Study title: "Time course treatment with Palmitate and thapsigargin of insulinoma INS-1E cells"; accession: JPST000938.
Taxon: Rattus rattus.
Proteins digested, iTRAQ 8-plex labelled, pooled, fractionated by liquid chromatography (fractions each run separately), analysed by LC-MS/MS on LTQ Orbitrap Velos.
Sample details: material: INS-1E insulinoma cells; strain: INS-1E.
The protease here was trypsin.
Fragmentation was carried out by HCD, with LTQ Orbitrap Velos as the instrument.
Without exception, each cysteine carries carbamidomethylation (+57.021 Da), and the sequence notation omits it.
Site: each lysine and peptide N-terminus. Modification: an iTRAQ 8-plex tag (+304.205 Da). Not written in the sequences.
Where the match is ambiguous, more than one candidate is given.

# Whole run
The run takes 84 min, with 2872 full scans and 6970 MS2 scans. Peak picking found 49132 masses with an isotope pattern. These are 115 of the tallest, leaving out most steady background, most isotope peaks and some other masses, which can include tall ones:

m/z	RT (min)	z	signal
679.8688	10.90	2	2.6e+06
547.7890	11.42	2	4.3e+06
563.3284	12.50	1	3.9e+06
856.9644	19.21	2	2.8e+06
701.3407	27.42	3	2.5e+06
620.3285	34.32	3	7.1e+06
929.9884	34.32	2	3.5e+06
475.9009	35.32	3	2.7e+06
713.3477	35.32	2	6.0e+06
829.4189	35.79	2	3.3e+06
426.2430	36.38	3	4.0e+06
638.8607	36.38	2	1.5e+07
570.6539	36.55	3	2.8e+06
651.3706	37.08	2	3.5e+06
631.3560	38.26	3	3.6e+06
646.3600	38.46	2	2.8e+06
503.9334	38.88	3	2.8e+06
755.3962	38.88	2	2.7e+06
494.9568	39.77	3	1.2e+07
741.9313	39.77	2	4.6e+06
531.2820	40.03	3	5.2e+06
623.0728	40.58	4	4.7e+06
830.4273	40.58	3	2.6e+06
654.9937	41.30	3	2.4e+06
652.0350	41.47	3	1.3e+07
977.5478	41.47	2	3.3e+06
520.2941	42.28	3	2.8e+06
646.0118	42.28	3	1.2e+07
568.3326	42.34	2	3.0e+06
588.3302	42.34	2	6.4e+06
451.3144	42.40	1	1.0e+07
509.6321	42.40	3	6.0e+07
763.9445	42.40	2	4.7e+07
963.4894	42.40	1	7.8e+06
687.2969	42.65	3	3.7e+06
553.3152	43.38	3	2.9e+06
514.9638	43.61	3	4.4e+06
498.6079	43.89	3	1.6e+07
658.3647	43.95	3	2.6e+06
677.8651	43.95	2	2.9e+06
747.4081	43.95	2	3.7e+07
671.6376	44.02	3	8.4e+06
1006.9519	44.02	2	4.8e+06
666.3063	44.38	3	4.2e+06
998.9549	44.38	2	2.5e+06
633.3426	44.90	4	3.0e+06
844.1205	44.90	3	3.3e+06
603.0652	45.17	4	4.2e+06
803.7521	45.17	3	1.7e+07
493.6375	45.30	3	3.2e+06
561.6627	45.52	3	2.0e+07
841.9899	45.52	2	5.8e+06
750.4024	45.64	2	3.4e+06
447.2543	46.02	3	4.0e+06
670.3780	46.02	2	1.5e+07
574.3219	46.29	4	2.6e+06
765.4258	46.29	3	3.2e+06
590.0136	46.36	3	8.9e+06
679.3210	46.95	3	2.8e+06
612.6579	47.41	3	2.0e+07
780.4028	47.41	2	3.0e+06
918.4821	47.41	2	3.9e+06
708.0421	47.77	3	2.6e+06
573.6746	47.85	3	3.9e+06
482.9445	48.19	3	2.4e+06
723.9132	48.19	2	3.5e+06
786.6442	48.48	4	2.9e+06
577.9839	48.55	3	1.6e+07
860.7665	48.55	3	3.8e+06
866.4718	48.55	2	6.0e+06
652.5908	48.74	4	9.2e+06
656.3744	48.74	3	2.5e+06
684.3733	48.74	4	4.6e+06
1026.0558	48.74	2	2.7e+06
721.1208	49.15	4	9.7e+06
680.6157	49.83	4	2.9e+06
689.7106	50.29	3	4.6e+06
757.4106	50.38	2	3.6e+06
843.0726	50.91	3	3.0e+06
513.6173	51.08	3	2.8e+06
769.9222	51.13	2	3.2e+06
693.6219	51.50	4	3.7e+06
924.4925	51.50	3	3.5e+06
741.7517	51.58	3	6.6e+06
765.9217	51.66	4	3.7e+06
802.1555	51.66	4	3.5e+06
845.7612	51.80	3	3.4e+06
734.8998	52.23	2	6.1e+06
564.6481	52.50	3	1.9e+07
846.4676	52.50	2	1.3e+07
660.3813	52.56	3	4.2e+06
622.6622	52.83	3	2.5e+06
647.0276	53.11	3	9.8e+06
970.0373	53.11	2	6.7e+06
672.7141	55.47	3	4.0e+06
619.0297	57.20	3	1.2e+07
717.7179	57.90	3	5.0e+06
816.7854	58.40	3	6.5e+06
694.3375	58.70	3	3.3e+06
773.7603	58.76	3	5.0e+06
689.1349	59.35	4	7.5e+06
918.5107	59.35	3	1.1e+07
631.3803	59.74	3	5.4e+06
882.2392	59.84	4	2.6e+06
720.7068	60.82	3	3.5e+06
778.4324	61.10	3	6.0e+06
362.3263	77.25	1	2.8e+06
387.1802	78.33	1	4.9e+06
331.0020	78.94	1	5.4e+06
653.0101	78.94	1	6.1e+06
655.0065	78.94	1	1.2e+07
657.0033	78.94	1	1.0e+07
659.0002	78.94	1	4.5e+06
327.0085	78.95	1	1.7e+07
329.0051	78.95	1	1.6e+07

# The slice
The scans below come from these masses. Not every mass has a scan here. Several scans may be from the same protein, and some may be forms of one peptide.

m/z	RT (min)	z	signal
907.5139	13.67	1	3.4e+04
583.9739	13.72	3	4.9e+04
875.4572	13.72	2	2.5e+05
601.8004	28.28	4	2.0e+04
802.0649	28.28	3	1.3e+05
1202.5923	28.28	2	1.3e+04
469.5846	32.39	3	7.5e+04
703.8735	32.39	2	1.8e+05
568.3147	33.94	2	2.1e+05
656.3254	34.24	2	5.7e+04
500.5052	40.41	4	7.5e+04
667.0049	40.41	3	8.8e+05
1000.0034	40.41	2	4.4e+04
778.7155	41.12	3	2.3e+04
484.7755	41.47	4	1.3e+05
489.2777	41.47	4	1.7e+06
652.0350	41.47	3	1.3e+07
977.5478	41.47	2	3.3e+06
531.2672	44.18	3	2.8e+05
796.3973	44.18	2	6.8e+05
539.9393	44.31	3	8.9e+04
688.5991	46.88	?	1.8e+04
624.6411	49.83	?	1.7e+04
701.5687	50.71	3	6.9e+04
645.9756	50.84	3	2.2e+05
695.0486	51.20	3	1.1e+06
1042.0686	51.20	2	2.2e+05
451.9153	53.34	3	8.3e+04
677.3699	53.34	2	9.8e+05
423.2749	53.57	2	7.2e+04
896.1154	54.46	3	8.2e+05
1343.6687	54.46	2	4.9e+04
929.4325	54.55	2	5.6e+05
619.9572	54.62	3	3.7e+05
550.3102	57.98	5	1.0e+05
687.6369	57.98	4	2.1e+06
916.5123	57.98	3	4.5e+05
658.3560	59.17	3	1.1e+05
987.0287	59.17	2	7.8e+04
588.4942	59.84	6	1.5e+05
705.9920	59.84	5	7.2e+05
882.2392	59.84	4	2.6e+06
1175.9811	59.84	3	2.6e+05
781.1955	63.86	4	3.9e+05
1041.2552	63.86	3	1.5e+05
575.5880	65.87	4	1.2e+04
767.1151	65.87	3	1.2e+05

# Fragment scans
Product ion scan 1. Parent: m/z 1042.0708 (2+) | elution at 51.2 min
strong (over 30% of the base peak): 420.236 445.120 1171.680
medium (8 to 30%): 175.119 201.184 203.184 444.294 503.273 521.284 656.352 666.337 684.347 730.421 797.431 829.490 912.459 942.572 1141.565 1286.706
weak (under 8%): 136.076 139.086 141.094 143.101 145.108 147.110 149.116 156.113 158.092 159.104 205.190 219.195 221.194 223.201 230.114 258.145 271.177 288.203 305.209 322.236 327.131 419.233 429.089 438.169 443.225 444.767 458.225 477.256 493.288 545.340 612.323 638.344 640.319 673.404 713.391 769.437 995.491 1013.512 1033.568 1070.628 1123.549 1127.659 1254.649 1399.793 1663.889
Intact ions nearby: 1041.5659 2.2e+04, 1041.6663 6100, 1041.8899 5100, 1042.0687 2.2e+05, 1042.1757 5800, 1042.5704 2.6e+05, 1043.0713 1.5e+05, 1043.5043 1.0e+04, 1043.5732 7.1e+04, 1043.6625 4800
Annotation: y1 = 175.119 | y2 = 288.203 | y4 = 444.294 | y5 = 545.340 | y6 = 673.404 | y7 = 730.421 | y8 = 829.490 | y9 = 942.572 | y10 = 1070.628 | y11 = 1171.680 | y12 = 1286.706 | y13 = 1399.793 | y15 = 1663.889 | b1 = 420.236 | b2 = 521.284 | b3 = 684.347 | b4 = 797.431 | b5 = 912.459 | b6 = 1013.512 | b7 = 1141.565 | b8 = 1254.649 | y1-NH3 = 158.092 | y2-NH3 = 271.177 | y7-NH3 = 713.391 | b2-H2O = 503.273 | b3-H2O = 666.337 | b6-H2O = 995.491 | b7-H2O = 1123.549 | a2 = 493.288 | a3 = 656.352 | a4 = 769.437 | parent-NH3^2+ = 1033.568 | int. TQ = 230.114 | int. TGV = 258.145 | int. LDTQ = 458.225 | Y immonium = 136.076 | cleaved tag = 305.209
Suggested sequence: DTYLDTQIVGQTGVIR
How sure: secure
Protein: Transcription elongation factor SPT5 (Supt5h, A0A8I5ZR84, Rattus norvegicus)

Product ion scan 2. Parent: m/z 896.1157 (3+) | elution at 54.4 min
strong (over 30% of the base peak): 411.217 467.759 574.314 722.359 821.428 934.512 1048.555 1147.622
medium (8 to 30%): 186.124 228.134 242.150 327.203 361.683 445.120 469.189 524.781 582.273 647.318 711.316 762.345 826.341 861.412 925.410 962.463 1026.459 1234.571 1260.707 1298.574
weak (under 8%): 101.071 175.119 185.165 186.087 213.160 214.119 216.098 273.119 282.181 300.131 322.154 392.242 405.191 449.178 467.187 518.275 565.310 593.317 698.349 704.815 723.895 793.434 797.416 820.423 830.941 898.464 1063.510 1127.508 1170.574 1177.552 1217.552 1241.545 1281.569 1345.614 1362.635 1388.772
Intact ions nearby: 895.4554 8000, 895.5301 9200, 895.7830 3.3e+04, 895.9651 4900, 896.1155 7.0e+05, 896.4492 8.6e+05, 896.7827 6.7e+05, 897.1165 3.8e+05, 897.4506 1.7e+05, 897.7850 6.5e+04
Annotation: y1 = 175.119 | y2 = 322.154 | y3 = 469.189 | y4 = 582.273 | y5 = 711.316 | y6 = 826.341 | y7 = 925.410 | y8 = 1026.459 | y9 = 1127.508 | y10 = 1241.545 | y11 = 1298.574 | b1 = 392.242 | b3 = 593.317 | b4 = 722.359 | b5 = 821.428 | b6 = 934.512 | b7 = 1048.555 | b8 = 1147.622 | b9 = 1260.707 | b10 = 1388.772 | y3-CH4SO = 405.191 | y4-CH4SO = 518.275 | y5-CH4SO = 647.318 | y6-CH4SO = 762.345 | y7-CH4SO = 861.412 | y8-CH4SO = 962.463 | y9-CH4SO = 1063.510 | y10-CH4SO = 1177.552 | y11-CH4SO = 1234.571 | y12-CH4SO = 1362.635 | y12-H2O^2+ = 704.815 | a5 = 793.434 | int. VL-CO = 185.165 | int. QG = 186.087 | int. NV-CO = 186.124 | int. VL = 213.160 | int. NV = 214.119 | int. NT = 216.098 | int. LN = 228.134 | int. IQ = 242.150 | int. GNT = 273.119 | int. QGN = 300.131 | int. VLN = 327.203 | Q immonium = 101.071
Suggested sequence: SSNEVLNVIQGNTTVDELM[Oxidation]M[Oxidation]R
How sure: secure
Protein: FAS-associated factor 1 (Faf1, Q924K2, Rattus norvegicus)

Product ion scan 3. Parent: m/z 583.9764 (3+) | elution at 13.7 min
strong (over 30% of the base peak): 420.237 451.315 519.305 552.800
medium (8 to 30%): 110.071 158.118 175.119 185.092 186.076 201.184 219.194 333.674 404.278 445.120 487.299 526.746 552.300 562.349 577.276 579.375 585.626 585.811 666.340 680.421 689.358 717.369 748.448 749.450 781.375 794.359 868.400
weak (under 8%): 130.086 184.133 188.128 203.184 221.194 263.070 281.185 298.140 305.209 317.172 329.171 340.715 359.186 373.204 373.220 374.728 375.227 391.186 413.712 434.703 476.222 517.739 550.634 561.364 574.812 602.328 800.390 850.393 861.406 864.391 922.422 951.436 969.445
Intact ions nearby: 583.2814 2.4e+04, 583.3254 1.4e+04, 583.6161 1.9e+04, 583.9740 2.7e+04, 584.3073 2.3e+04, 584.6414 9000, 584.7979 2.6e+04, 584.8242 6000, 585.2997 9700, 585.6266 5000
Annotation: y1 = 451.315 | y2 = 579.375 | y3 = 680.421 | y3^2+ = 340.715 | b1 = 420.237 | b2 = 519.305 | b3 = 666.340 | b5 = 868.400 | b6 = 969.445 | y2-H2O = 561.364 | y2-NH3 = 562.349 | b4-CH4SO = 717.369 | b5-H2O = 850.393 | b6-H2O = 951.436 | int. STTT = 391.186 | cleaved tag = 305.209
Suggested sequence: DVM[Oxidation]DSTTTQK
How sure: secure
Protein: Pre-mRNA-processing-splicing factor 8 (Prpf8, G3V6H2, Rattus norvegicus)

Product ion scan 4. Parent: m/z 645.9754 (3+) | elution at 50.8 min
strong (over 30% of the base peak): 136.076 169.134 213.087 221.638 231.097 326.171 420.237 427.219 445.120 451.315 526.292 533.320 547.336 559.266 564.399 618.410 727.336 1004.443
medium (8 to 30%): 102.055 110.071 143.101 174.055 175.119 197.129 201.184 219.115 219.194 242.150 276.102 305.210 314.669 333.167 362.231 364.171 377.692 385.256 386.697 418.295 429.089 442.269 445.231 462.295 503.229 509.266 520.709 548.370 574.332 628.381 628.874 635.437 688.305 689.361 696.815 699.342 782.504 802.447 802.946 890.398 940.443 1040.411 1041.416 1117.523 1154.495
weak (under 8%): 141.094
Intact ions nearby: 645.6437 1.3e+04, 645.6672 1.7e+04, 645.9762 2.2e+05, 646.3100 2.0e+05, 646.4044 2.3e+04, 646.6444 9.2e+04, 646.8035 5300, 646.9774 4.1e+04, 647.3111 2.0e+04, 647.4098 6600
Annotation: no assignments
Suggested sequence: none found

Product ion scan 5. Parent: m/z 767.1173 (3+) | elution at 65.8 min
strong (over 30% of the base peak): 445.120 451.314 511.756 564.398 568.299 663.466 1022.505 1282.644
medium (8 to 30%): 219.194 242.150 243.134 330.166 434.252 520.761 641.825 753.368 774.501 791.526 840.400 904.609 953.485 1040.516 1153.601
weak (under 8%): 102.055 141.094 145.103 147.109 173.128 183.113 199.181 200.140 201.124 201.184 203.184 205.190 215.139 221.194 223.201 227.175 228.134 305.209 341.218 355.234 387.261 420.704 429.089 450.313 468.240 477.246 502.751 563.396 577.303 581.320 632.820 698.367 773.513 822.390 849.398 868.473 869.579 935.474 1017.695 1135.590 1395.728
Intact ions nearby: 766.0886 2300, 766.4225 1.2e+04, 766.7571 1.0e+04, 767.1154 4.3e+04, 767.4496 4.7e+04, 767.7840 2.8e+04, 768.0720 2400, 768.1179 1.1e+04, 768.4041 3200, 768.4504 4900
Annotation: y1 = 451.314 | y2 = 564.398 | y3 = 663.466 | y4 = 791.526 | y5 = 904.609 | y6 = 1017.695 | b1 = 434.252 | b2 = 581.320 | b4 = 753.368 | b5 = 840.400 | b6 = 953.485 | b7 = 1040.516 | b8 = 1153.601 | b9 = 1282.644 | b10 = 1395.728 | y4-H2O = 773.513 | y4-NH3 = 774.501 | b5-H2O = 822.390 | b6-H2O = 935.474 | b7-H2O = 1022.505 | b8-H2O = 1135.590 | int. SL-CO = 173.128 | int. SL-H2O = 183.113 | int. IL-CO = 199.181 | int. QV-CO = 200.140 | int. SL = 201.124 | int. LE-CO = 215.139 | int. IL = 227.175 | int. QV = 228.134 | int. LQ = 242.150 | int. LE = 243.134 | int. SLE = 330.166 | int. LQV = 341.218 | int. ILQ = 355.234 | E immonium = 102.055 | cleaved tag = 305.209
Suggested sequence: EFGDSLSLEILQVIK
How sure: secure
Protein: Signal recognition particle subunit SRP68 (Srp68, A0A8I6G2B2, Rattus norvegicus)

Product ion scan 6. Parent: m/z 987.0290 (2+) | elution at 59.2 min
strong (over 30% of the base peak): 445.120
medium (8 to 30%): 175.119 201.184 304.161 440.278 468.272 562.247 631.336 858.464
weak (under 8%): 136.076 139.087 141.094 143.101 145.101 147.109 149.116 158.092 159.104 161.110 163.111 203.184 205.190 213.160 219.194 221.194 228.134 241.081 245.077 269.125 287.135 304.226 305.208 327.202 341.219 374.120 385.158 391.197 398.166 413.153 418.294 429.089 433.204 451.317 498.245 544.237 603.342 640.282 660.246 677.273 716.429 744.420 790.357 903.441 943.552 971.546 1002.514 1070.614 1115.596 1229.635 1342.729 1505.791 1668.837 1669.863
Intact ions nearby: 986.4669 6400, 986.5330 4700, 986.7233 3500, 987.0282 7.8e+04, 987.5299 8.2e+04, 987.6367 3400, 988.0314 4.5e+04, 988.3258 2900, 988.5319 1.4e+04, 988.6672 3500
Annotation: y1 = 175.119 | y2 = 304.161 | y3 = 433.204 | y4 = 562.247 | y5 = 677.273 | y6 = 790.357 | y7 = 903.441 | y8 = 1002.514 | y9 = 1115.596 | y10 = 1229.635 | y11 = 1342.729 | y12 = 1505.791 | b1 = 468.272 | b2 = 631.336 | b3 = 744.420 | b4 = 858.464 | b5 = 971.546 | b6 = 1070.614 | y1-NH3 = 158.092 | y2-NH3 = 287.135 | y4-H2O = 544.237 | y5-NH3 = 660.246 | a1 = 440.278 | a2 = 603.342 | a3 = 716.429 | a5 = 943.552 | int. LV = 213.160 | int. LN = 228.134 | int. DE = 245.077 | int. NLV = 327.202 | int. LNL = 341.219 | int. DEE = 374.120 | int. YLN = 391.197 | Y immonium = 136.076 | cleaved tag = 305.208
Suggested sequence: YYLNLVLIDEEER
How sure: secure
Protein: Similar to Vacuolar protein sorting 26 homolog (VPS26 protein homolog), isoform CRA_a (Vps26b, M0R4K2, Rattus norvegicus)

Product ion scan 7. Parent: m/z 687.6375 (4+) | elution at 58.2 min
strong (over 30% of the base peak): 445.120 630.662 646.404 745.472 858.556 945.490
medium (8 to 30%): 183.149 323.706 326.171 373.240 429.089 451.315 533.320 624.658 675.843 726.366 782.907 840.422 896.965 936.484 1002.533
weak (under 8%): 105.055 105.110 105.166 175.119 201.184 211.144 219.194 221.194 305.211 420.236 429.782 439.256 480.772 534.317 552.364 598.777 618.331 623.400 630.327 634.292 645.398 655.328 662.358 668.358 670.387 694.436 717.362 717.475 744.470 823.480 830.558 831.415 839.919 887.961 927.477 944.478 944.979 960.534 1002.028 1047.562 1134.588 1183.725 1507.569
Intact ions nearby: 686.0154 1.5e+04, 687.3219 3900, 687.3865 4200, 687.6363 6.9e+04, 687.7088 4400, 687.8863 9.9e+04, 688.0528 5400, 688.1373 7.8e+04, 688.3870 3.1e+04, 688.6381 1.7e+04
Annotation: y1 = 451.315 | y2 = 552.364 | y3 = 623.400 | y4 = 694.436 | y5 = 823.480 | y6 = 960.534 | y6^2+ = 480.772 | y7 = 1047.562 | y8 = 1134.588 | y9^2+ = 618.331 | y10^2+ = 675.843 | y11^2+ = 726.366 | y12^2+ = 782.907 | y13^2+ = 840.422 | y14^2+ = 896.965 | y15^2+ = 945.490 | y15^3+ = 630.662 | y16^2+ = 1002.028 | y16^3+ = 668.358 | b1 = 420.236 | b2 = 533.320 | b3 = 646.404 | b4 = 745.472 | b5 = 858.556 | b8 = 1183.725 | y11-H2O^2+ = 717.362 | y13-H2O^2+ = 831.415 | y14-H2O^2+ = 887.961 | y15-H2O^2+ = 936.484 | a4 = 717.475 | a5 = 830.558 | int. LP-CO = 183.149 | int. LP = 211.144 | int. PLD = 326.171 | int. LPLD = 439.256 | int. PLDLTD = 655.328 | cleaved tag = 305.211 | b2 isotope = 534.317 | y16^2+ isotope = 1002.533
Suggested sequence: DILVLPLDLTDTSSHEAATK
How sure: secure
Protein: Dehydrogenase/reductase 7 (Dhrs7, D4A0T8, Rattus norvegicus)

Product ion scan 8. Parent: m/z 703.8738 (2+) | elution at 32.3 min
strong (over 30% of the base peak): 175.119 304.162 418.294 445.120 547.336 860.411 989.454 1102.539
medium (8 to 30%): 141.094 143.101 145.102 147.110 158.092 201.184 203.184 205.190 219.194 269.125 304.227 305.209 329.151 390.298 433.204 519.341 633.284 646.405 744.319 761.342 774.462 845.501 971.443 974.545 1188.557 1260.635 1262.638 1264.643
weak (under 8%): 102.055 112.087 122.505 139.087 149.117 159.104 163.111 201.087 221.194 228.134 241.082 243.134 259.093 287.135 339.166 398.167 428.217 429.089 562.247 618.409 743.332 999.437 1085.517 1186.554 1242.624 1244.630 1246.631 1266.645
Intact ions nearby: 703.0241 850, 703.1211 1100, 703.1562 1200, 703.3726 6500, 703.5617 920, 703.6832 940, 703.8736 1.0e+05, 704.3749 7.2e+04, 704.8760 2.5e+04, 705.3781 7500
Annotation: y1 = 175.119 | y2 = 304.162 | y3 = 433.204 | y4 = 562.247 | y5 = 633.284 | y6 = 761.342 | y7 = 860.411 | y8 = 989.454 | b1 = 418.294 | b2 = 547.336 | b3 = 646.405 | b4 = 774.462 | b5 = 845.501 | b6 = 974.545 | y1-NH3 = 158.092 | y2-NH3 = 287.135 | y6-H2O = 743.332 | y6-NH3 = 744.319 | y8-H2O = 971.443 | a1 = 390.298 | a2 = 519.341 | a3 = 618.409 | int. AE = 201.087 | int. VQ = 228.134 | int. EE-H2O = 241.082 | int. EE = 259.093 | int. QAE = 329.151 | int. EVQA = 428.217 | E immonium = 102.055 | R-NH3 immonium = 112.087 | cleaved tag = 305.209
Suggested sequence: LEVQAEEER
How sure: secure
Protein: Pinin (Pnn, D3ZAY8, Rattus norvegicus)

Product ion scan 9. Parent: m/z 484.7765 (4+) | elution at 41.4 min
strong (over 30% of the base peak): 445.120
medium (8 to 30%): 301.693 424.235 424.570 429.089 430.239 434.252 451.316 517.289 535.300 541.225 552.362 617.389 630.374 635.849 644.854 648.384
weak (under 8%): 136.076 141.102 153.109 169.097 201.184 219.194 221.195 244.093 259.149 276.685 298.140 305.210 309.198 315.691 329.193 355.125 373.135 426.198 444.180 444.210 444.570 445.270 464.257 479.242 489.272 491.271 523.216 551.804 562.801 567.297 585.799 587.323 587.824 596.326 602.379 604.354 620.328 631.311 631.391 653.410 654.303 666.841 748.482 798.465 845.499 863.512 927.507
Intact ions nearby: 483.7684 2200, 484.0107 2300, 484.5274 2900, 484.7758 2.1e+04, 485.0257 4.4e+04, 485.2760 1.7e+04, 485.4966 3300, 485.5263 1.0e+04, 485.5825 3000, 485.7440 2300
Annotation: no assignments
Suggested sequence: none found

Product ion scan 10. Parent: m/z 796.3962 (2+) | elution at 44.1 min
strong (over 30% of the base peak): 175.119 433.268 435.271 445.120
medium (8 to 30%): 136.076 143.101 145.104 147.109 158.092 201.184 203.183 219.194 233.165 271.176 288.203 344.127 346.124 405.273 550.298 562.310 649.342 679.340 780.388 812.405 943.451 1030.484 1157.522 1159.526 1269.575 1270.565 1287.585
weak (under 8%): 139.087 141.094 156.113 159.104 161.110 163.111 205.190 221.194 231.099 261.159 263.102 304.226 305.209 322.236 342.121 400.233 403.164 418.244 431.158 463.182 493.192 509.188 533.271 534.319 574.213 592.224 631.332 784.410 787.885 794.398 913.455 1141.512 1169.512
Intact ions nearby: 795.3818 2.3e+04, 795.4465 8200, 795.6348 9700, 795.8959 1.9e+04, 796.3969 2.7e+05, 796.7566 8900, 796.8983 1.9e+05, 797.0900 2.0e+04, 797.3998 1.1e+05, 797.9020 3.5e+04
Annotation: y1 = 175.119 | y2 = 288.203 | y3 = 435.271 | y4 = 550.298 | y5 = 679.340 | y6 = 780.388 | y7 = 943.451 | y8 = 1030.484 | y9 = 1159.526 | b1 = 433.268 | b2 = 562.310 | b3 = 649.342 | b4 = 812.405 | b5 = 913.455 | b7 = 1157.522 | y1-NH3 = 158.092 | y2-NH3 = 271.176 | y3-NH3 = 418.244 | y4-NH3 = 533.271 | y9-H2O = 1141.512 | b3-H2O = 631.332 | b4-H2O = 794.398 | a1 = 405.273 | a2 = 534.319 | a4 = 784.410 | parent-NH3^2+ = 787.885 | int. TE = 231.099 | int. FI-CO = 233.165 | int. FI = 261.159 | int. DF = 263.102 | int. TED = 346.124 | int. TEDF = 493.192 | int. YTED = 509.188 | Y immonium = 136.076 | cleaved tag = 305.209
Suggested sequence: QESYTEDFIR
How sure: secure
Protein: Small ribosomal subunit protein uS9m (Mrps9, A6INQ7, Rattus norvegicus)

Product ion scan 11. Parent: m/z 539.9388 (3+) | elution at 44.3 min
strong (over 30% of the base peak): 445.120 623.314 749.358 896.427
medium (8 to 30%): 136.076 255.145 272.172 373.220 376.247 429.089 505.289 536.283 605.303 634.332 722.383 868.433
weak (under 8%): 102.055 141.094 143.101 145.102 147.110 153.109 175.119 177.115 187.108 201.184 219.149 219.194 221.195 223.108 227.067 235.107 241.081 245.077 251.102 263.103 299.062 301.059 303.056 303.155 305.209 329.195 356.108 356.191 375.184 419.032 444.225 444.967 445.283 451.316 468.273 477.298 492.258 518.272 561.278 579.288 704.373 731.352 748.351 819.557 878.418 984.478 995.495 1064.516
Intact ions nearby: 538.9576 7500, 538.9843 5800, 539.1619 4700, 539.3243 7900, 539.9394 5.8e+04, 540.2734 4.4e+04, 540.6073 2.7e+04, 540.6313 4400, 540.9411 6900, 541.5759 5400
Annotation: y1 = 175.119 | y2 = 272.172 | y3 = 373.220 | y4 = 536.283 | y5 = 623.314 | y6 = 722.383 | y8 = 984.478 | b1 = 376.247 | b2 = 505.289 | b3 = 634.332 | b4 = 749.358 | b5 = 896.427 | b6 = 995.495 | y2-NH3 = 255.145 | y3-NH3 = 356.191 | y4-H2O = 518.272 | y5-H2O = 605.303 | y5-H2O^2+ = 303.155 | y6-H2O = 704.373 | b4-H2O = 731.352 | b5-H2O = 878.418 | b7-H2O = 1064.516 | a2 = 477.298 | a5 = 868.433 | int. VS = 187.108 | int. SY-CO = 223.108 | int. ED-H2O = 227.067 | int. DF-CO = 235.107 | int. ED = 245.077 | int. SY = 251.102 | int. DF = 263.103 | E immonium = 102.055 | Y immonium = 136.076 | cleaved tag = 305.209
Suggested sequence: AEEDFVSYTPR
How sure: secure
Protein: Paladin (Pald1, D3ZCT5, Rattus norvegicus)

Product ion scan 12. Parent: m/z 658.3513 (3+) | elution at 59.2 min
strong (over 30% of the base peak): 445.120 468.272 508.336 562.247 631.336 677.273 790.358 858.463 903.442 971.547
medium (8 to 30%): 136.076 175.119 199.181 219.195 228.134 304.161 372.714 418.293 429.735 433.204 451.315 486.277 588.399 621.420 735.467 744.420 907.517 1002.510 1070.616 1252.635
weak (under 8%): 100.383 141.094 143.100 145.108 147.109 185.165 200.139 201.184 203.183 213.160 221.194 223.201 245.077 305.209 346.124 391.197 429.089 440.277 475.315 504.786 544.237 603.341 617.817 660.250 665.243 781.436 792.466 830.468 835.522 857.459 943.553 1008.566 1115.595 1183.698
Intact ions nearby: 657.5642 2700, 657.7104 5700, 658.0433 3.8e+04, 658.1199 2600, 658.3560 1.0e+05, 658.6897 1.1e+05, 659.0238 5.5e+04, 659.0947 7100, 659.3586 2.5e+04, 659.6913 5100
Same neutral mass as scan 6, in a different charge state and at about the same time. Recurring here: that scan's y2, y3, y4, y5, y6, y7, y8 and y9.
Annotation: y1 = 175.119 | y2 = 304.161 | y3 = 433.204 | y4 = 562.247 | y5 = 677.273 | y6 = 790.358 | y7 = 903.442 | y8 = 1002.510 | y9 = 1115.595 | b1 = 468.272 | b2 = 631.336 | b3 = 744.420 | b4 = 858.463 | b5 = 971.547 | b6 = 1070.616 | b7 = 1183.698 | y4-H2O = 544.237 | y5-NH3 = 660.250 | a1 = 440.277 | a2 = 603.341 | a4 = 830.468 | a5 = 943.553 | int. LV-CO = 185.165 | int. LN-CO = 200.139 | int. LV = 213.160 | int. LN = 228.134 | int. DE = 245.077 | int. YLN = 391.197 | Y immonium = 136.076 | cleaved tag = 305.209
Suggested sequence: YYLNLVLIDEEER
How sure: probable
Protein: Similar to Vacuolar protein sorting 26 homolog (VPS26 protein homolog), isoform CRA_a (Vps26b, M0R4K2, Rattus norvegicus)

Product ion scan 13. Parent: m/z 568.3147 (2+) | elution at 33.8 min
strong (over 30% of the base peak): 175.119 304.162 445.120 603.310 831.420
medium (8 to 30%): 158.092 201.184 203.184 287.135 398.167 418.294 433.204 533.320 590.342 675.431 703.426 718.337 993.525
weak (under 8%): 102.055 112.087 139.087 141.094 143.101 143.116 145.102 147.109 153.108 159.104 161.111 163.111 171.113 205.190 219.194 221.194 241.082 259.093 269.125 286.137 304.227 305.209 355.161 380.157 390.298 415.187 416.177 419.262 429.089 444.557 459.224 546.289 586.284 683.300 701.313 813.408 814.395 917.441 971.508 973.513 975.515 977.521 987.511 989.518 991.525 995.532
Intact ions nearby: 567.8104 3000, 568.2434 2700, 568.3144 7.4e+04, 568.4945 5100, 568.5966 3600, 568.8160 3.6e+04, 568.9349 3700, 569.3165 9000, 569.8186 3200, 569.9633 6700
Annotation: y1 = 175.119 | y2 = 304.162 | y3 = 433.204 | y4 = 546.289 | y5 = 603.310 | y6 = 718.337 | b1 = 418.294 | b2 = 533.320 | b3 = 590.342 | b4 = 703.426 | y1-NH3 = 158.092 | y2-NH3 = 287.135 | y3-NH3 = 416.177 | y5-NH3 = 586.284 | y6-NH3 = 701.313 | a1 = 390.298 | a4 = 675.431 | int. GI-CO = 143.116 | int. GI = 171.113 | int. EE-H2O = 241.082 | int. EE = 259.093 | int. DGI = 286.137 | int. DGIE = 415.187 | E immonium = 102.055 | R-NH3 immonium = 112.087 | cleaved tag = 305.209
Suggested sequence: IDGIEER
How sure: uncertain
Alternative assignments: LDGLEER - outside chance
I/L variants: identical fragment masses.
Protein: Proteasome subunit alpha type-1 (Psma1, P18420, Rattus norvegicus)

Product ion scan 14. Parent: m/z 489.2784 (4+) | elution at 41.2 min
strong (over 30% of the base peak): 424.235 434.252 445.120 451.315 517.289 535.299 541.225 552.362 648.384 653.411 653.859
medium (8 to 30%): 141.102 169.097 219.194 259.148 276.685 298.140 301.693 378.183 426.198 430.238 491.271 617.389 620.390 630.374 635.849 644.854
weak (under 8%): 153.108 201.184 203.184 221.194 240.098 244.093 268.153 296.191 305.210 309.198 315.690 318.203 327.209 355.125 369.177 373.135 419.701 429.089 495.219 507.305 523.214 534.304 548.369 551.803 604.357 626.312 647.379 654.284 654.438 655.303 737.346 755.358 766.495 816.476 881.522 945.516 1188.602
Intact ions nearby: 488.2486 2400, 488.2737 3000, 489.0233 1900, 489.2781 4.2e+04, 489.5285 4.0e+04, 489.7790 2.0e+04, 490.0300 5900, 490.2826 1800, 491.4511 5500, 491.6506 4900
Annotation: y1 = 451.315 | y2 = 552.362 | y2^2+ = 276.685 | y3 = 653.411 | y3^2+ = 327.209 | y4 = 766.495 | y5 = 881.522 | y9^2+ = 653.859 | b1 = 434.252 | b2 = 535.299 | b3 = 648.384 | b5 = 816.476 | b6 = 945.516 | b8 = 1188.602 | y3-H2O^2+ = 318.203 | y9-H2O^2+ = 644.854 | b2-H2O = 517.289 | b3-H2O = 630.374 | a2 = 507.305 | a3 = 620.390 | int. PA-CO = 141.102 | int. PA = 169.097 | int. QD = 244.093 | int. PAE = 298.140 | int. EQD-H2O = 355.125 | int. EQD = 373.135 | int. PAEQ = 426.198 | int. PAEQD = 541.225 | cleaved tag = 305.210
Suggested sequence: ETLPAEQDLTTK
How sure: secure
Protein: Proteasome subunit alpha type-1 (Psma1, P18420, Rattus norvegicus)

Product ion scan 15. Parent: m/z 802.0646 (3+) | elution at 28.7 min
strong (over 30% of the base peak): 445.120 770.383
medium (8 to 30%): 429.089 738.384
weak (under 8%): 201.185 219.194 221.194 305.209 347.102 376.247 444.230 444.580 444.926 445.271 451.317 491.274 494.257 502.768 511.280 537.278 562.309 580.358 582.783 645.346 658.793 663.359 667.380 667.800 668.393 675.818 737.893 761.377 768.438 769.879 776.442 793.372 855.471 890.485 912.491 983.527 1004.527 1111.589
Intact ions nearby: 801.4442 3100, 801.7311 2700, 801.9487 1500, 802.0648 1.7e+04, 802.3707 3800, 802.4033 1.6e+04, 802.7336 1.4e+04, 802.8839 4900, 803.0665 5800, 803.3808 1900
Annotation: y1 = 451.317 | y2 = 580.358 | y4 = 768.438 | y5 = 855.471 | y6 = 912.491 | y7 = 983.527 | y9 = 1111.589 | b1 = 376.247 | b2 = 491.274 | b3 = 562.309 | b4 = 663.359 | b5 = 776.442 | b6 = 890.485 | b7 = 1004.527 | b4-H2O = 645.346 | cleaved tag = 305.209
Suggested sequence: ADATLNNCEGAAGSTSEK
How sure: secure
Protein: AN1-type zinc finger protein 5 (Zfand5, B5DF11, Rattus norvegicus)

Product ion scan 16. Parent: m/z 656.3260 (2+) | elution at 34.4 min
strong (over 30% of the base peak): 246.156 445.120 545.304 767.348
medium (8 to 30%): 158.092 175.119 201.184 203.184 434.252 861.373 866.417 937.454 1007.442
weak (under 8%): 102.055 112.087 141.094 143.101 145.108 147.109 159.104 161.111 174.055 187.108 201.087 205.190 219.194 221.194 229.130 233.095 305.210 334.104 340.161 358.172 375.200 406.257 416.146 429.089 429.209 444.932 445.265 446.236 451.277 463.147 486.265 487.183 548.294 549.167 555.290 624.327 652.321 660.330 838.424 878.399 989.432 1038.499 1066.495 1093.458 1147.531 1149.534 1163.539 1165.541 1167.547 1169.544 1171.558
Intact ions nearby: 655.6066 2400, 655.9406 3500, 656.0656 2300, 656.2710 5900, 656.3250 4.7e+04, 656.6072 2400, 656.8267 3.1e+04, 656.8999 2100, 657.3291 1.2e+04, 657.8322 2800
Annotation: y1 = 175.119 | y3 = 375.200 | y4 = 446.236 | y8 = 878.399 | b1 = 434.252 | b5 = 866.417 | b6 = 937.454 | y1-NH3 = 158.092 | y3-NH3 = 358.172 | y4-NH3 = 429.209 | y8-NH3 = 861.373 | a1 = 406.257 | a5 = 838.424 | parent-CH4SO^2+ = 624.327 | E immonium = 102.055 | R-NH3 immonium = 112.087 | cleaved tag = 305.210
Suggested sequence: ELDM[Oxidation]GAAER
How sure: uncertain
Alternative assignments: ELDM[Oxidation]GAEAR - outside chance
These differ by one swap of neighbours.
Protein: Short stature homeobox protein 2 (Shox2, O35750, Rattus norvegicus), if the peptide is right

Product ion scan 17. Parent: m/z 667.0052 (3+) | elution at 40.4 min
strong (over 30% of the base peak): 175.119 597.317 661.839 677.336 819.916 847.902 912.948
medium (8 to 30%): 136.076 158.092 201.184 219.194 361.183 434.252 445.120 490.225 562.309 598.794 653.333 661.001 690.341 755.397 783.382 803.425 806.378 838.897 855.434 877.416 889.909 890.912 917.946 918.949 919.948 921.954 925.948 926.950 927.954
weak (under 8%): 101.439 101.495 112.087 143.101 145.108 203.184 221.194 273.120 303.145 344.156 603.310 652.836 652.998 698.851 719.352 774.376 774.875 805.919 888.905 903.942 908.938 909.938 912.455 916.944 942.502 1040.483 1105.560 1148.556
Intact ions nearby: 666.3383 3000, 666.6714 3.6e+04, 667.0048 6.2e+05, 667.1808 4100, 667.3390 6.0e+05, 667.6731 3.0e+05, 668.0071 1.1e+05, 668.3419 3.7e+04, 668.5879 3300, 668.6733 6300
Annotation: y1 = 175.119 | y3 = 361.183 | y4 = 490.225 | y5 = 603.310 | y6 = 690.341 | y7 = 803.425 | y10^2+ = 597.317 | y11^2+ = 661.839 | y12^2+ = 719.352 | y13^2+ = 783.382 | b1 = 434.252 | b2 = 562.309 | b3 = 677.336 | b4 = 806.378 | b5 = 877.416 | b6 = 1040.483 | b7^2+ = 598.794 | b9^2+ = 698.851 | b10^2+ = 755.397 | b11^2+ = 819.916 | b12^2+ = 855.434 | b13^2+ = 912.948 | y1-NH3 = 158.092 | y2-NH3 = 273.120 | y3-NH3 = 344.156 | y8-NH3 = 942.502 | y9-NH3 = 1105.560 | y11-H2O^2+ = 652.836 | y13-H2O^2+ = 774.376 | y13-NH3^2+ = 774.875 | b13-H2O^2+ = 903.942 | parent-H2O^3+ = 661.001 | R-NH3 immonium = 112.087 | Y immonium = 136.076 | y11-H2O^2+ isotope = 653.333
Suggested sequence: EQDEAYRLSLEADR
How sure: secure
Protein: FAS-associated factor 1 (Faf1, Q924K2, Rattus norvegicus)

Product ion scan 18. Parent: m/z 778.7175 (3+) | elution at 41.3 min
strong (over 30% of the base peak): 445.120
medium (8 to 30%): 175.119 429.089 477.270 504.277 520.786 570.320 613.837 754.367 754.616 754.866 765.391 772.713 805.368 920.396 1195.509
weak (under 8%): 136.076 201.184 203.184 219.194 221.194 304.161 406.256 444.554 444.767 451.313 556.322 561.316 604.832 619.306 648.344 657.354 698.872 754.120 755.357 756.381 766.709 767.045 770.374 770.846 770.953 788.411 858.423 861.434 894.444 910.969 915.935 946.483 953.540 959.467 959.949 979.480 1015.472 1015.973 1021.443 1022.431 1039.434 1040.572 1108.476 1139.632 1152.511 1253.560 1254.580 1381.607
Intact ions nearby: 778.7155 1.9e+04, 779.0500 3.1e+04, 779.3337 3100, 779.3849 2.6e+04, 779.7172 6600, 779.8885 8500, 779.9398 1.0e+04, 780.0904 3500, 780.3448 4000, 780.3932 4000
Annotation: y1 = 175.119 | y2 = 304.161 | y4 = 504.277 | y5 = 619.306 | y7 = 805.368 | y8 = 920.396 | y9 = 1021.443 | y10 = 1108.476 | y11 = 1195.509 | y13 = 1381.607 | b1 = 406.256 | b5 = 953.540 | b5^2+ = 477.270 | b6 = 1040.572 | b6^2+ = 520.786 | b7 = 1139.632 | b7^2+ = 570.320 | b8^2+ = 613.837 | b9^2+ = 657.354 | b11^2+ = 765.391 | b13^2+ = 858.423 | b14^2+ = 915.935 | b7-H2O^2+ = 561.316 | b8-H2O^2+ = 604.832 | b9-H2O^2+ = 648.344 | b10-H2O^2+ = 698.872 | b11-H2O^2+ = 756.381 | parent-H2O^3+ = 772.713 | Y immonium = 136.076 | y9 isotope = 1022.431
Suggested sequence: TRLYDSVSSTDGEDSLER
How sure: secure
Protein: Neurabin-1 (Ppp1r9a, O35867, Rattus norvegicus)

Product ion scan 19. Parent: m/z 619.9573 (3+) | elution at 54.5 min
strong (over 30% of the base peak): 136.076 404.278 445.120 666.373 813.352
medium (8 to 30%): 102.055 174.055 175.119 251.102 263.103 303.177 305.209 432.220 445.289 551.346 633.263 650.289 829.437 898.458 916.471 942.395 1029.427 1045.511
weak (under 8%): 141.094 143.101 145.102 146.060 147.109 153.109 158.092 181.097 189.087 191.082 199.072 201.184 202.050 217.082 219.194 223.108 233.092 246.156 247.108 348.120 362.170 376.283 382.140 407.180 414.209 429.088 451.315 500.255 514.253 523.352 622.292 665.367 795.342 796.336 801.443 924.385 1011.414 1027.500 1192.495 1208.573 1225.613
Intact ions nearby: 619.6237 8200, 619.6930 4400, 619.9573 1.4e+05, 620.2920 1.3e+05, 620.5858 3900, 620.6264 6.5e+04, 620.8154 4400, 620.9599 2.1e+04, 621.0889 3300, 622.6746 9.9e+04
Annotation: y1 = 175.119 | y2 = 246.156 | y3 = 303.177 | y4 = 432.220 | y5 = 650.289 | y6 = 813.352 | y6^2+ = 407.180 | y7 = 942.395 | y8 = 1029.427 | y9 = 1192.495 | b1 = 404.278 | b2 = 551.346 | b3 = 666.373 | b4 = 829.437 | b5 = 916.471 | b6 = 1045.511 | b7 = 1208.573 | y1-NH3 = 158.092 | y4-H2O = 414.209 | y5-NH3 = 633.263 | y6-H2O = 795.342 | y7-H2O = 924.385 | y8-H2O = 1011.414 | b5-H2O = 898.458 | b6-H2O = 1027.500 | a1 = 376.283 | a2 = 523.352 | a4 = 801.443 | int. SE-CO = 189.087 | int. SE-H2O = 199.072 | int. SE = 217.082 | int. YS-CO = 223.108 | int. YS-H2O = 233.092 | int. YS = 251.102 | int. FD = 263.103 | int. W[Dioxidation]E = 348.120 | int. YW[Dioxidation] = 382.140 | E immonium = 102.055 | Y immonium = 136.076 | cleaved tag = 305.209
Suggested sequence: VFDYSEYW[Dioxidation]EGAR
How sure: probable
Protein: Pyruvate carboxylase, mitochondrial (Pc, P52873, Rattus norvegicus)

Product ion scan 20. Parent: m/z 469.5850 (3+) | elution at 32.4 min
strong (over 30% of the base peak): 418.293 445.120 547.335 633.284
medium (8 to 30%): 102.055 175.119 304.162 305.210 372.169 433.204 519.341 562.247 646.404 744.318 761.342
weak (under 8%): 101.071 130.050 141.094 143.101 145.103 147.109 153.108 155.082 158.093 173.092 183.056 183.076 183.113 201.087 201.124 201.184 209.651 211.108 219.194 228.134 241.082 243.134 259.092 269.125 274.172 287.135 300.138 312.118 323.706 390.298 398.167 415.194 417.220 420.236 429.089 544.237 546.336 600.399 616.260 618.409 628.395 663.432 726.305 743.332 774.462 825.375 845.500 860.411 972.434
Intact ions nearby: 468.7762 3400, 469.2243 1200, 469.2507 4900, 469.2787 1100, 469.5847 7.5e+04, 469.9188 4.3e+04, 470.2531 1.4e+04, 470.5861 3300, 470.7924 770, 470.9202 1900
The same neutral mass as scan 8, at another charge and at about the same time. The peaks in common include that scan's b5, y1, y2, y3, y4, y5, y6 and y7.
Annotation: y1 = 175.119 | y2 = 304.162 | y3 = 433.204 | y4 = 562.247 | y5 = 633.284 | y6 = 761.342 | y7 = 860.411 | b1 = 418.293 | b2 = 547.335 | b3 = 646.404 | b4 = 774.462 | b5 = 845.500 | y1-NH3 = 158.093 | y2-NH3 = 287.135 | y3-H2O = 415.194 | y4-H2O = 544.237 | y5-NH3 = 616.260 | y6-H2O = 743.332 | y6-NH3 = 744.318 | y6-H2O^2+ = 372.169 | y8-NH3 = 972.434 | b3-H2O = 628.395 | a1 = 390.298 | a2 = 519.341 | a3 = 618.409 | int. AE-CO = 173.092 | int. AE-H2O = 183.076 | int. AE = 201.087 | int. VQ = 228.134 | int. EE-H2O = 241.082 | int. EE = 259.092 | Q immonium = 101.071 | E immonium = 102.055 | cleaved tag = 305.210
Suggested sequence: LEVQAEEER
How sure: secure
Protein: Pinin (Pnn, D3ZAY8, Rattus norvegicus)

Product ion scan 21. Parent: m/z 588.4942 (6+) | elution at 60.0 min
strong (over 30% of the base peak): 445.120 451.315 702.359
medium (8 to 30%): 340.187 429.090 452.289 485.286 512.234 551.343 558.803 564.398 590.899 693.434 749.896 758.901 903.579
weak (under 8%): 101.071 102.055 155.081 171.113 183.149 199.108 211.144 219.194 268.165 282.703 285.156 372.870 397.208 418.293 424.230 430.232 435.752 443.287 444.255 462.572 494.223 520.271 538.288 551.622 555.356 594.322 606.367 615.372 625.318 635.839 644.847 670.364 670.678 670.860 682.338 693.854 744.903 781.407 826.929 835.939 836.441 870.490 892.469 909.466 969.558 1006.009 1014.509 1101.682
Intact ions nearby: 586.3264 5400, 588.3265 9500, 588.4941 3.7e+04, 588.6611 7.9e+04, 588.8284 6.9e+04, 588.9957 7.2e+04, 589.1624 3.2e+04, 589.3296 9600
Annotation: y1 = 451.315 | y2 = 564.398 | y2^2+ = 282.703 | y3 = 693.434 | y5 = 903.579 | y5^2+ = 452.289 | y7 = 1101.682 | y7^2+ = 551.343 | y8^2+ = 615.372 | b1 = 418.293 | b2 = 555.356 | b5 = 870.490 | b5^2+ = 435.752 | b6 = 969.558 | b6^2+ = 485.286 | b7^2+ = 558.803 | b8^2+ = 594.322 | b9^2+ = 644.847 | b10^2+ = 702.359 | b11^2+ = 758.901 | b13^2+ = 835.939 | b14^2+ = 892.469 | b16^2+ = 1014.509 | y5-H2O^2+ = 443.287 | y8-H2O^2+ = 606.367 | b9-H2O^2+ = 635.839 | b11-H2O^2+ = 749.896 | b13-H2O^2+ = 826.929 | int. PG = 155.081 | int. GL = 171.113 | int. LP-CO = 183.149 | int. PT = 199.108 | int. LP = 211.144 | int. LPG = 268.165 | int. GVQ = 285.156 | int. PLE = 340.187 | int. PGLE = 397.208 | int. PGLED = 512.234 | int. PTPLE = 538.288 | int. PGLEDL = 625.318 | Q immonium = 101.071 | E immonium = 102.055 | b13^2+ isotope = 836.441
Suggested sequence: IHISDVM[Oxidation]ATDLPGLEDLGVQPTPLELK
How sure: secure
Protein: NADH dehydrogenase [ubiquinone] 1 alpha subcomplex subunit 9, mitochondrial (Ndufa9, Q5BK63, Rattus norvegicus)

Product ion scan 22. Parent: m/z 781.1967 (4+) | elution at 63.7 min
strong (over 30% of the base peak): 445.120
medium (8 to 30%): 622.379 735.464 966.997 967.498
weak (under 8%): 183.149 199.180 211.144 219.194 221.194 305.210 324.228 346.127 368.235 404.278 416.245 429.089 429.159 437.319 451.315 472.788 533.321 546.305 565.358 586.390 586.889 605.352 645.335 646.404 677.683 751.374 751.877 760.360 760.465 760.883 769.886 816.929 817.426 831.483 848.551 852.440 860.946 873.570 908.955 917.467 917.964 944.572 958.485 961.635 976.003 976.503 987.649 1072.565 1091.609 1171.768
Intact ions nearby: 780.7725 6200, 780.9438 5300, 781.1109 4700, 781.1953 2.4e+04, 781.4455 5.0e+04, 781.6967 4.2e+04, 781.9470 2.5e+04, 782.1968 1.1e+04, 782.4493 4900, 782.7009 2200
Annotation: y1 = 451.315 | y2 = 565.358 | y3 = 622.379 | y4 = 735.464 | y4^2+ = 368.235 | y5 = 848.551 | y6 = 961.635 | y8 = 1171.768 | y8^2+ = 586.390 | b1 = 404.278 | b2 = 533.321 | b3 = 646.404 | b5 = 831.483 | b6 = 944.572 | b7 = 1091.609 | y3-NH3 = 605.352 | int. PIL = 324.228 | int. TDE = 346.127 | cleaved tag = 305.210 | y8^2+ isotope = 586.889
Suggested sequence: VELNALM[Oxidation]TDETISNVPILILGNK
How sure: secure
Protein: small monomeric GTPase (Sar1a, A0A8I5ZTV6, Rattus norvegicus)

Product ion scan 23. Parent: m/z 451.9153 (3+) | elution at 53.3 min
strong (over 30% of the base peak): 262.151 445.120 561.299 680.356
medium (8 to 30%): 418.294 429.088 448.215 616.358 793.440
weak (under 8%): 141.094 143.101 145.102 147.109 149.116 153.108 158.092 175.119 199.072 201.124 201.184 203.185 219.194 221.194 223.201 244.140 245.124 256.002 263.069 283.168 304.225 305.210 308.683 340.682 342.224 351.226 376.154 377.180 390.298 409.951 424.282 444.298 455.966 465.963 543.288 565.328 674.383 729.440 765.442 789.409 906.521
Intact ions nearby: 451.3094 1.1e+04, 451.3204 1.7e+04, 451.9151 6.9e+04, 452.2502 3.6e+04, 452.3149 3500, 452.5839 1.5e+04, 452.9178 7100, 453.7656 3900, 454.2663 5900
Annotation: y1 = 175.119 | y2 = 262.151 | y3 = 377.180 | y4 = 448.215 | y5 = 561.299 | y6 = 674.383 | y7 = 789.409 | b1 = 418.294 | b2 = 565.328 | b3 = 680.356 | b4 = 793.440 | b5 = 906.521 | y1-NH3 = 158.092 | y2-H2O = 244.140 | y2-NH3 = 245.124 | y5-H2O = 543.288 | b3-CH4SO = 616.358 | b4-CH4SO = 729.440 | a1 = 390.298 | a4 = 765.442 | int. M[Oxidation]D = 263.069 | int. M[Oxidation]DL = 376.154 | cleaved tag = 305.210
Suggested sequence: LM[Oxidation]DLLADSR
How sure: secure
Protein: General vesicular transport factor p115 (Uso1, P41542, Rattus norvegicus)

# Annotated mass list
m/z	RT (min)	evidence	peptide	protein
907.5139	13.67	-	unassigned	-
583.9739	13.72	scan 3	DVM[Oxidation]DSTTTQK	Prpf8
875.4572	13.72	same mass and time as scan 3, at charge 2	DVM[Oxidation]DSTTTQK	Prpf8
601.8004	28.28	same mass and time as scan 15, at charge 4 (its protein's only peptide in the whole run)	ADATLNNCEGAAGSTSEK	Zfand5 (rests on one peptide)
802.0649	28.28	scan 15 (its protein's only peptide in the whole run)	ADATLNNCEGAAGSTSEK	Zfand5 (rests on one peptide)
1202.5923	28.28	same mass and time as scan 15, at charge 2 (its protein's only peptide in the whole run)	ADATLNNCEGAAGSTSEK	Zfand5 (rests on one peptide)
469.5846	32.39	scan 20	LEVQAEEER	Pnn
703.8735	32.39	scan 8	LEVQAEEER	Pnn
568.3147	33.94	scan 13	IDGIEER (I or L uncertain)	Psma1
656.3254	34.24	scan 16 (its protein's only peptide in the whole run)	ELDM[Oxidation]GAAER (uncertain)	Shox2, if the peptide is right (rests on one peptide)
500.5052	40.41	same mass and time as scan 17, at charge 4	EQDEAYRLSLEADR	Faf1
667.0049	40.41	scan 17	EQDEAYRLSLEADR	Faf1
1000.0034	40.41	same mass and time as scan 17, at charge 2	EQDEAYRLSLEADR	Faf1
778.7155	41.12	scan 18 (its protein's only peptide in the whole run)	TRLYDSVSSTDGEDSLER	Ppp1r9a (rests on one peptide)
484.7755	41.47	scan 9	unassigned	-
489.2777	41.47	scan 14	ETLPAEQDLTTK	Psma1
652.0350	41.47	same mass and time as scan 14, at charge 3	ETLPAEQDLTTK	Psma1
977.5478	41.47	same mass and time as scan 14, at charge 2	ETLPAEQDLTTK	Psma1
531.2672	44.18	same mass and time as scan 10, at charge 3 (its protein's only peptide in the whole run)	QESYTEDFIR	Mrps9 (rests on one peptide)
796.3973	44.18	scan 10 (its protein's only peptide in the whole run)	QESYTEDFIR	Mrps9 (rests on one peptide)
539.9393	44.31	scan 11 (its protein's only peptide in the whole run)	AEEDFVSYTPR	Pald1 (rests on one peptide)
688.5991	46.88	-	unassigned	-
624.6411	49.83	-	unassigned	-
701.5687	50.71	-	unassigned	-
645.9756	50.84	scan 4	unassigned	-
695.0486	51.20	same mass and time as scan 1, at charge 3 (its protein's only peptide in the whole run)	DTYLDTQIVGQTGVIR	Supt5h (rests on one peptide)
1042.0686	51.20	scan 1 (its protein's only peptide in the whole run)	DTYLDTQIVGQTGVIR	Supt5h (rests on one peptide)
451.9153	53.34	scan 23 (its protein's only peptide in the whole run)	LM[Oxidation]DLLADSR	Uso1 (rests on one peptide)
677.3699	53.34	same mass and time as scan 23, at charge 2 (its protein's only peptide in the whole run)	LM[Oxidation]DLLADSR	Uso1 (rests on one peptide)
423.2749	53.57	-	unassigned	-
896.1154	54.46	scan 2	SSNEVLNVIQGNTTVDELM[Oxidation]M[Oxidation]R	Faf1
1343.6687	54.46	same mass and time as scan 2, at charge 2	SSNEVLNVIQGNTTVDELM[Oxidation]M[Oxidation]R	Faf1
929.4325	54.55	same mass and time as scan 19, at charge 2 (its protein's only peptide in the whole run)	VFDYSEYW[Dioxidation]EGAR	Pc (rests on one peptide)
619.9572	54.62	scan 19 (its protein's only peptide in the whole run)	VFDYSEYW[Dioxidation]EGAR	Pc (rests on one peptide)
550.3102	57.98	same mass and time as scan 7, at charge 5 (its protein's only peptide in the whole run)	DILVLPLDLTDTSSHEAATK	Dhrs7 (rests on one peptide)
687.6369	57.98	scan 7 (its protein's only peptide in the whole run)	DILVLPLDLTDTSSHEAATK	Dhrs7 (rests on one peptide)
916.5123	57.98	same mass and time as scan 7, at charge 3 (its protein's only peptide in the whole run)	DILVLPLDLTDTSSHEAATK	Dhrs7 (rests on one peptide)
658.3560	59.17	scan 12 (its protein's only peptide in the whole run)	YYLNLVLIDEEER	Vps26b (rests on one peptide)
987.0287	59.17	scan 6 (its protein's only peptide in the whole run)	YYLNLVLIDEEER	Vps26b (rests on one peptide)
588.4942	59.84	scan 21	IHISDVM[Oxidation]ATDLPGLEDLGVQPTPLELK	Ndufa9
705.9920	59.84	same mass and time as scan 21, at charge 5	IHISDVM[Oxidation]ATDLPGLEDLGVQPTPLELK	Ndufa9
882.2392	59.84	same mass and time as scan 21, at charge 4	IHISDVM[Oxidation]ATDLPGLEDLGVQPTPLELK	Ndufa9
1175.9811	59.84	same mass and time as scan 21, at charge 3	IHISDVM[Oxidation]ATDLPGLEDLGVQPTPLELK	Ndufa9
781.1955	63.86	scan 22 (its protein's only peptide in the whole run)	VELNALM[Oxidation]TDETISNVPILILGNK	Sar1a (rests on one peptide)
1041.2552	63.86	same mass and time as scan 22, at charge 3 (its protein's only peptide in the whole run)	VELNALM[Oxidation]TDETISNVPILILGNK	Sar1a (rests on one peptide)
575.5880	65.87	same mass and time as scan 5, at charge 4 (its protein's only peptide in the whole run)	EFGDSLSLEILQVIK	Srp68 (rests on one peptide)
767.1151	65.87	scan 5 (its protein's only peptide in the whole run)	EFGDSLSLEILQVIK	Srp68 (rests on one peptide)

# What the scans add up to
- Scans 2 and 17: 2 peptides of FAS-associated factor 1 (Faf1, Q924K2, Rattus norvegicus). These scans cover residues 458-478 and 509-522 of its 649 residues.
- Scans 13 and 14: 2 peptides of Proteasome subunit alpha type-1 (Psma1, P18420, Rattus norvegicus). These scans cover residues 197-208 and 233-239 of its 263 residues.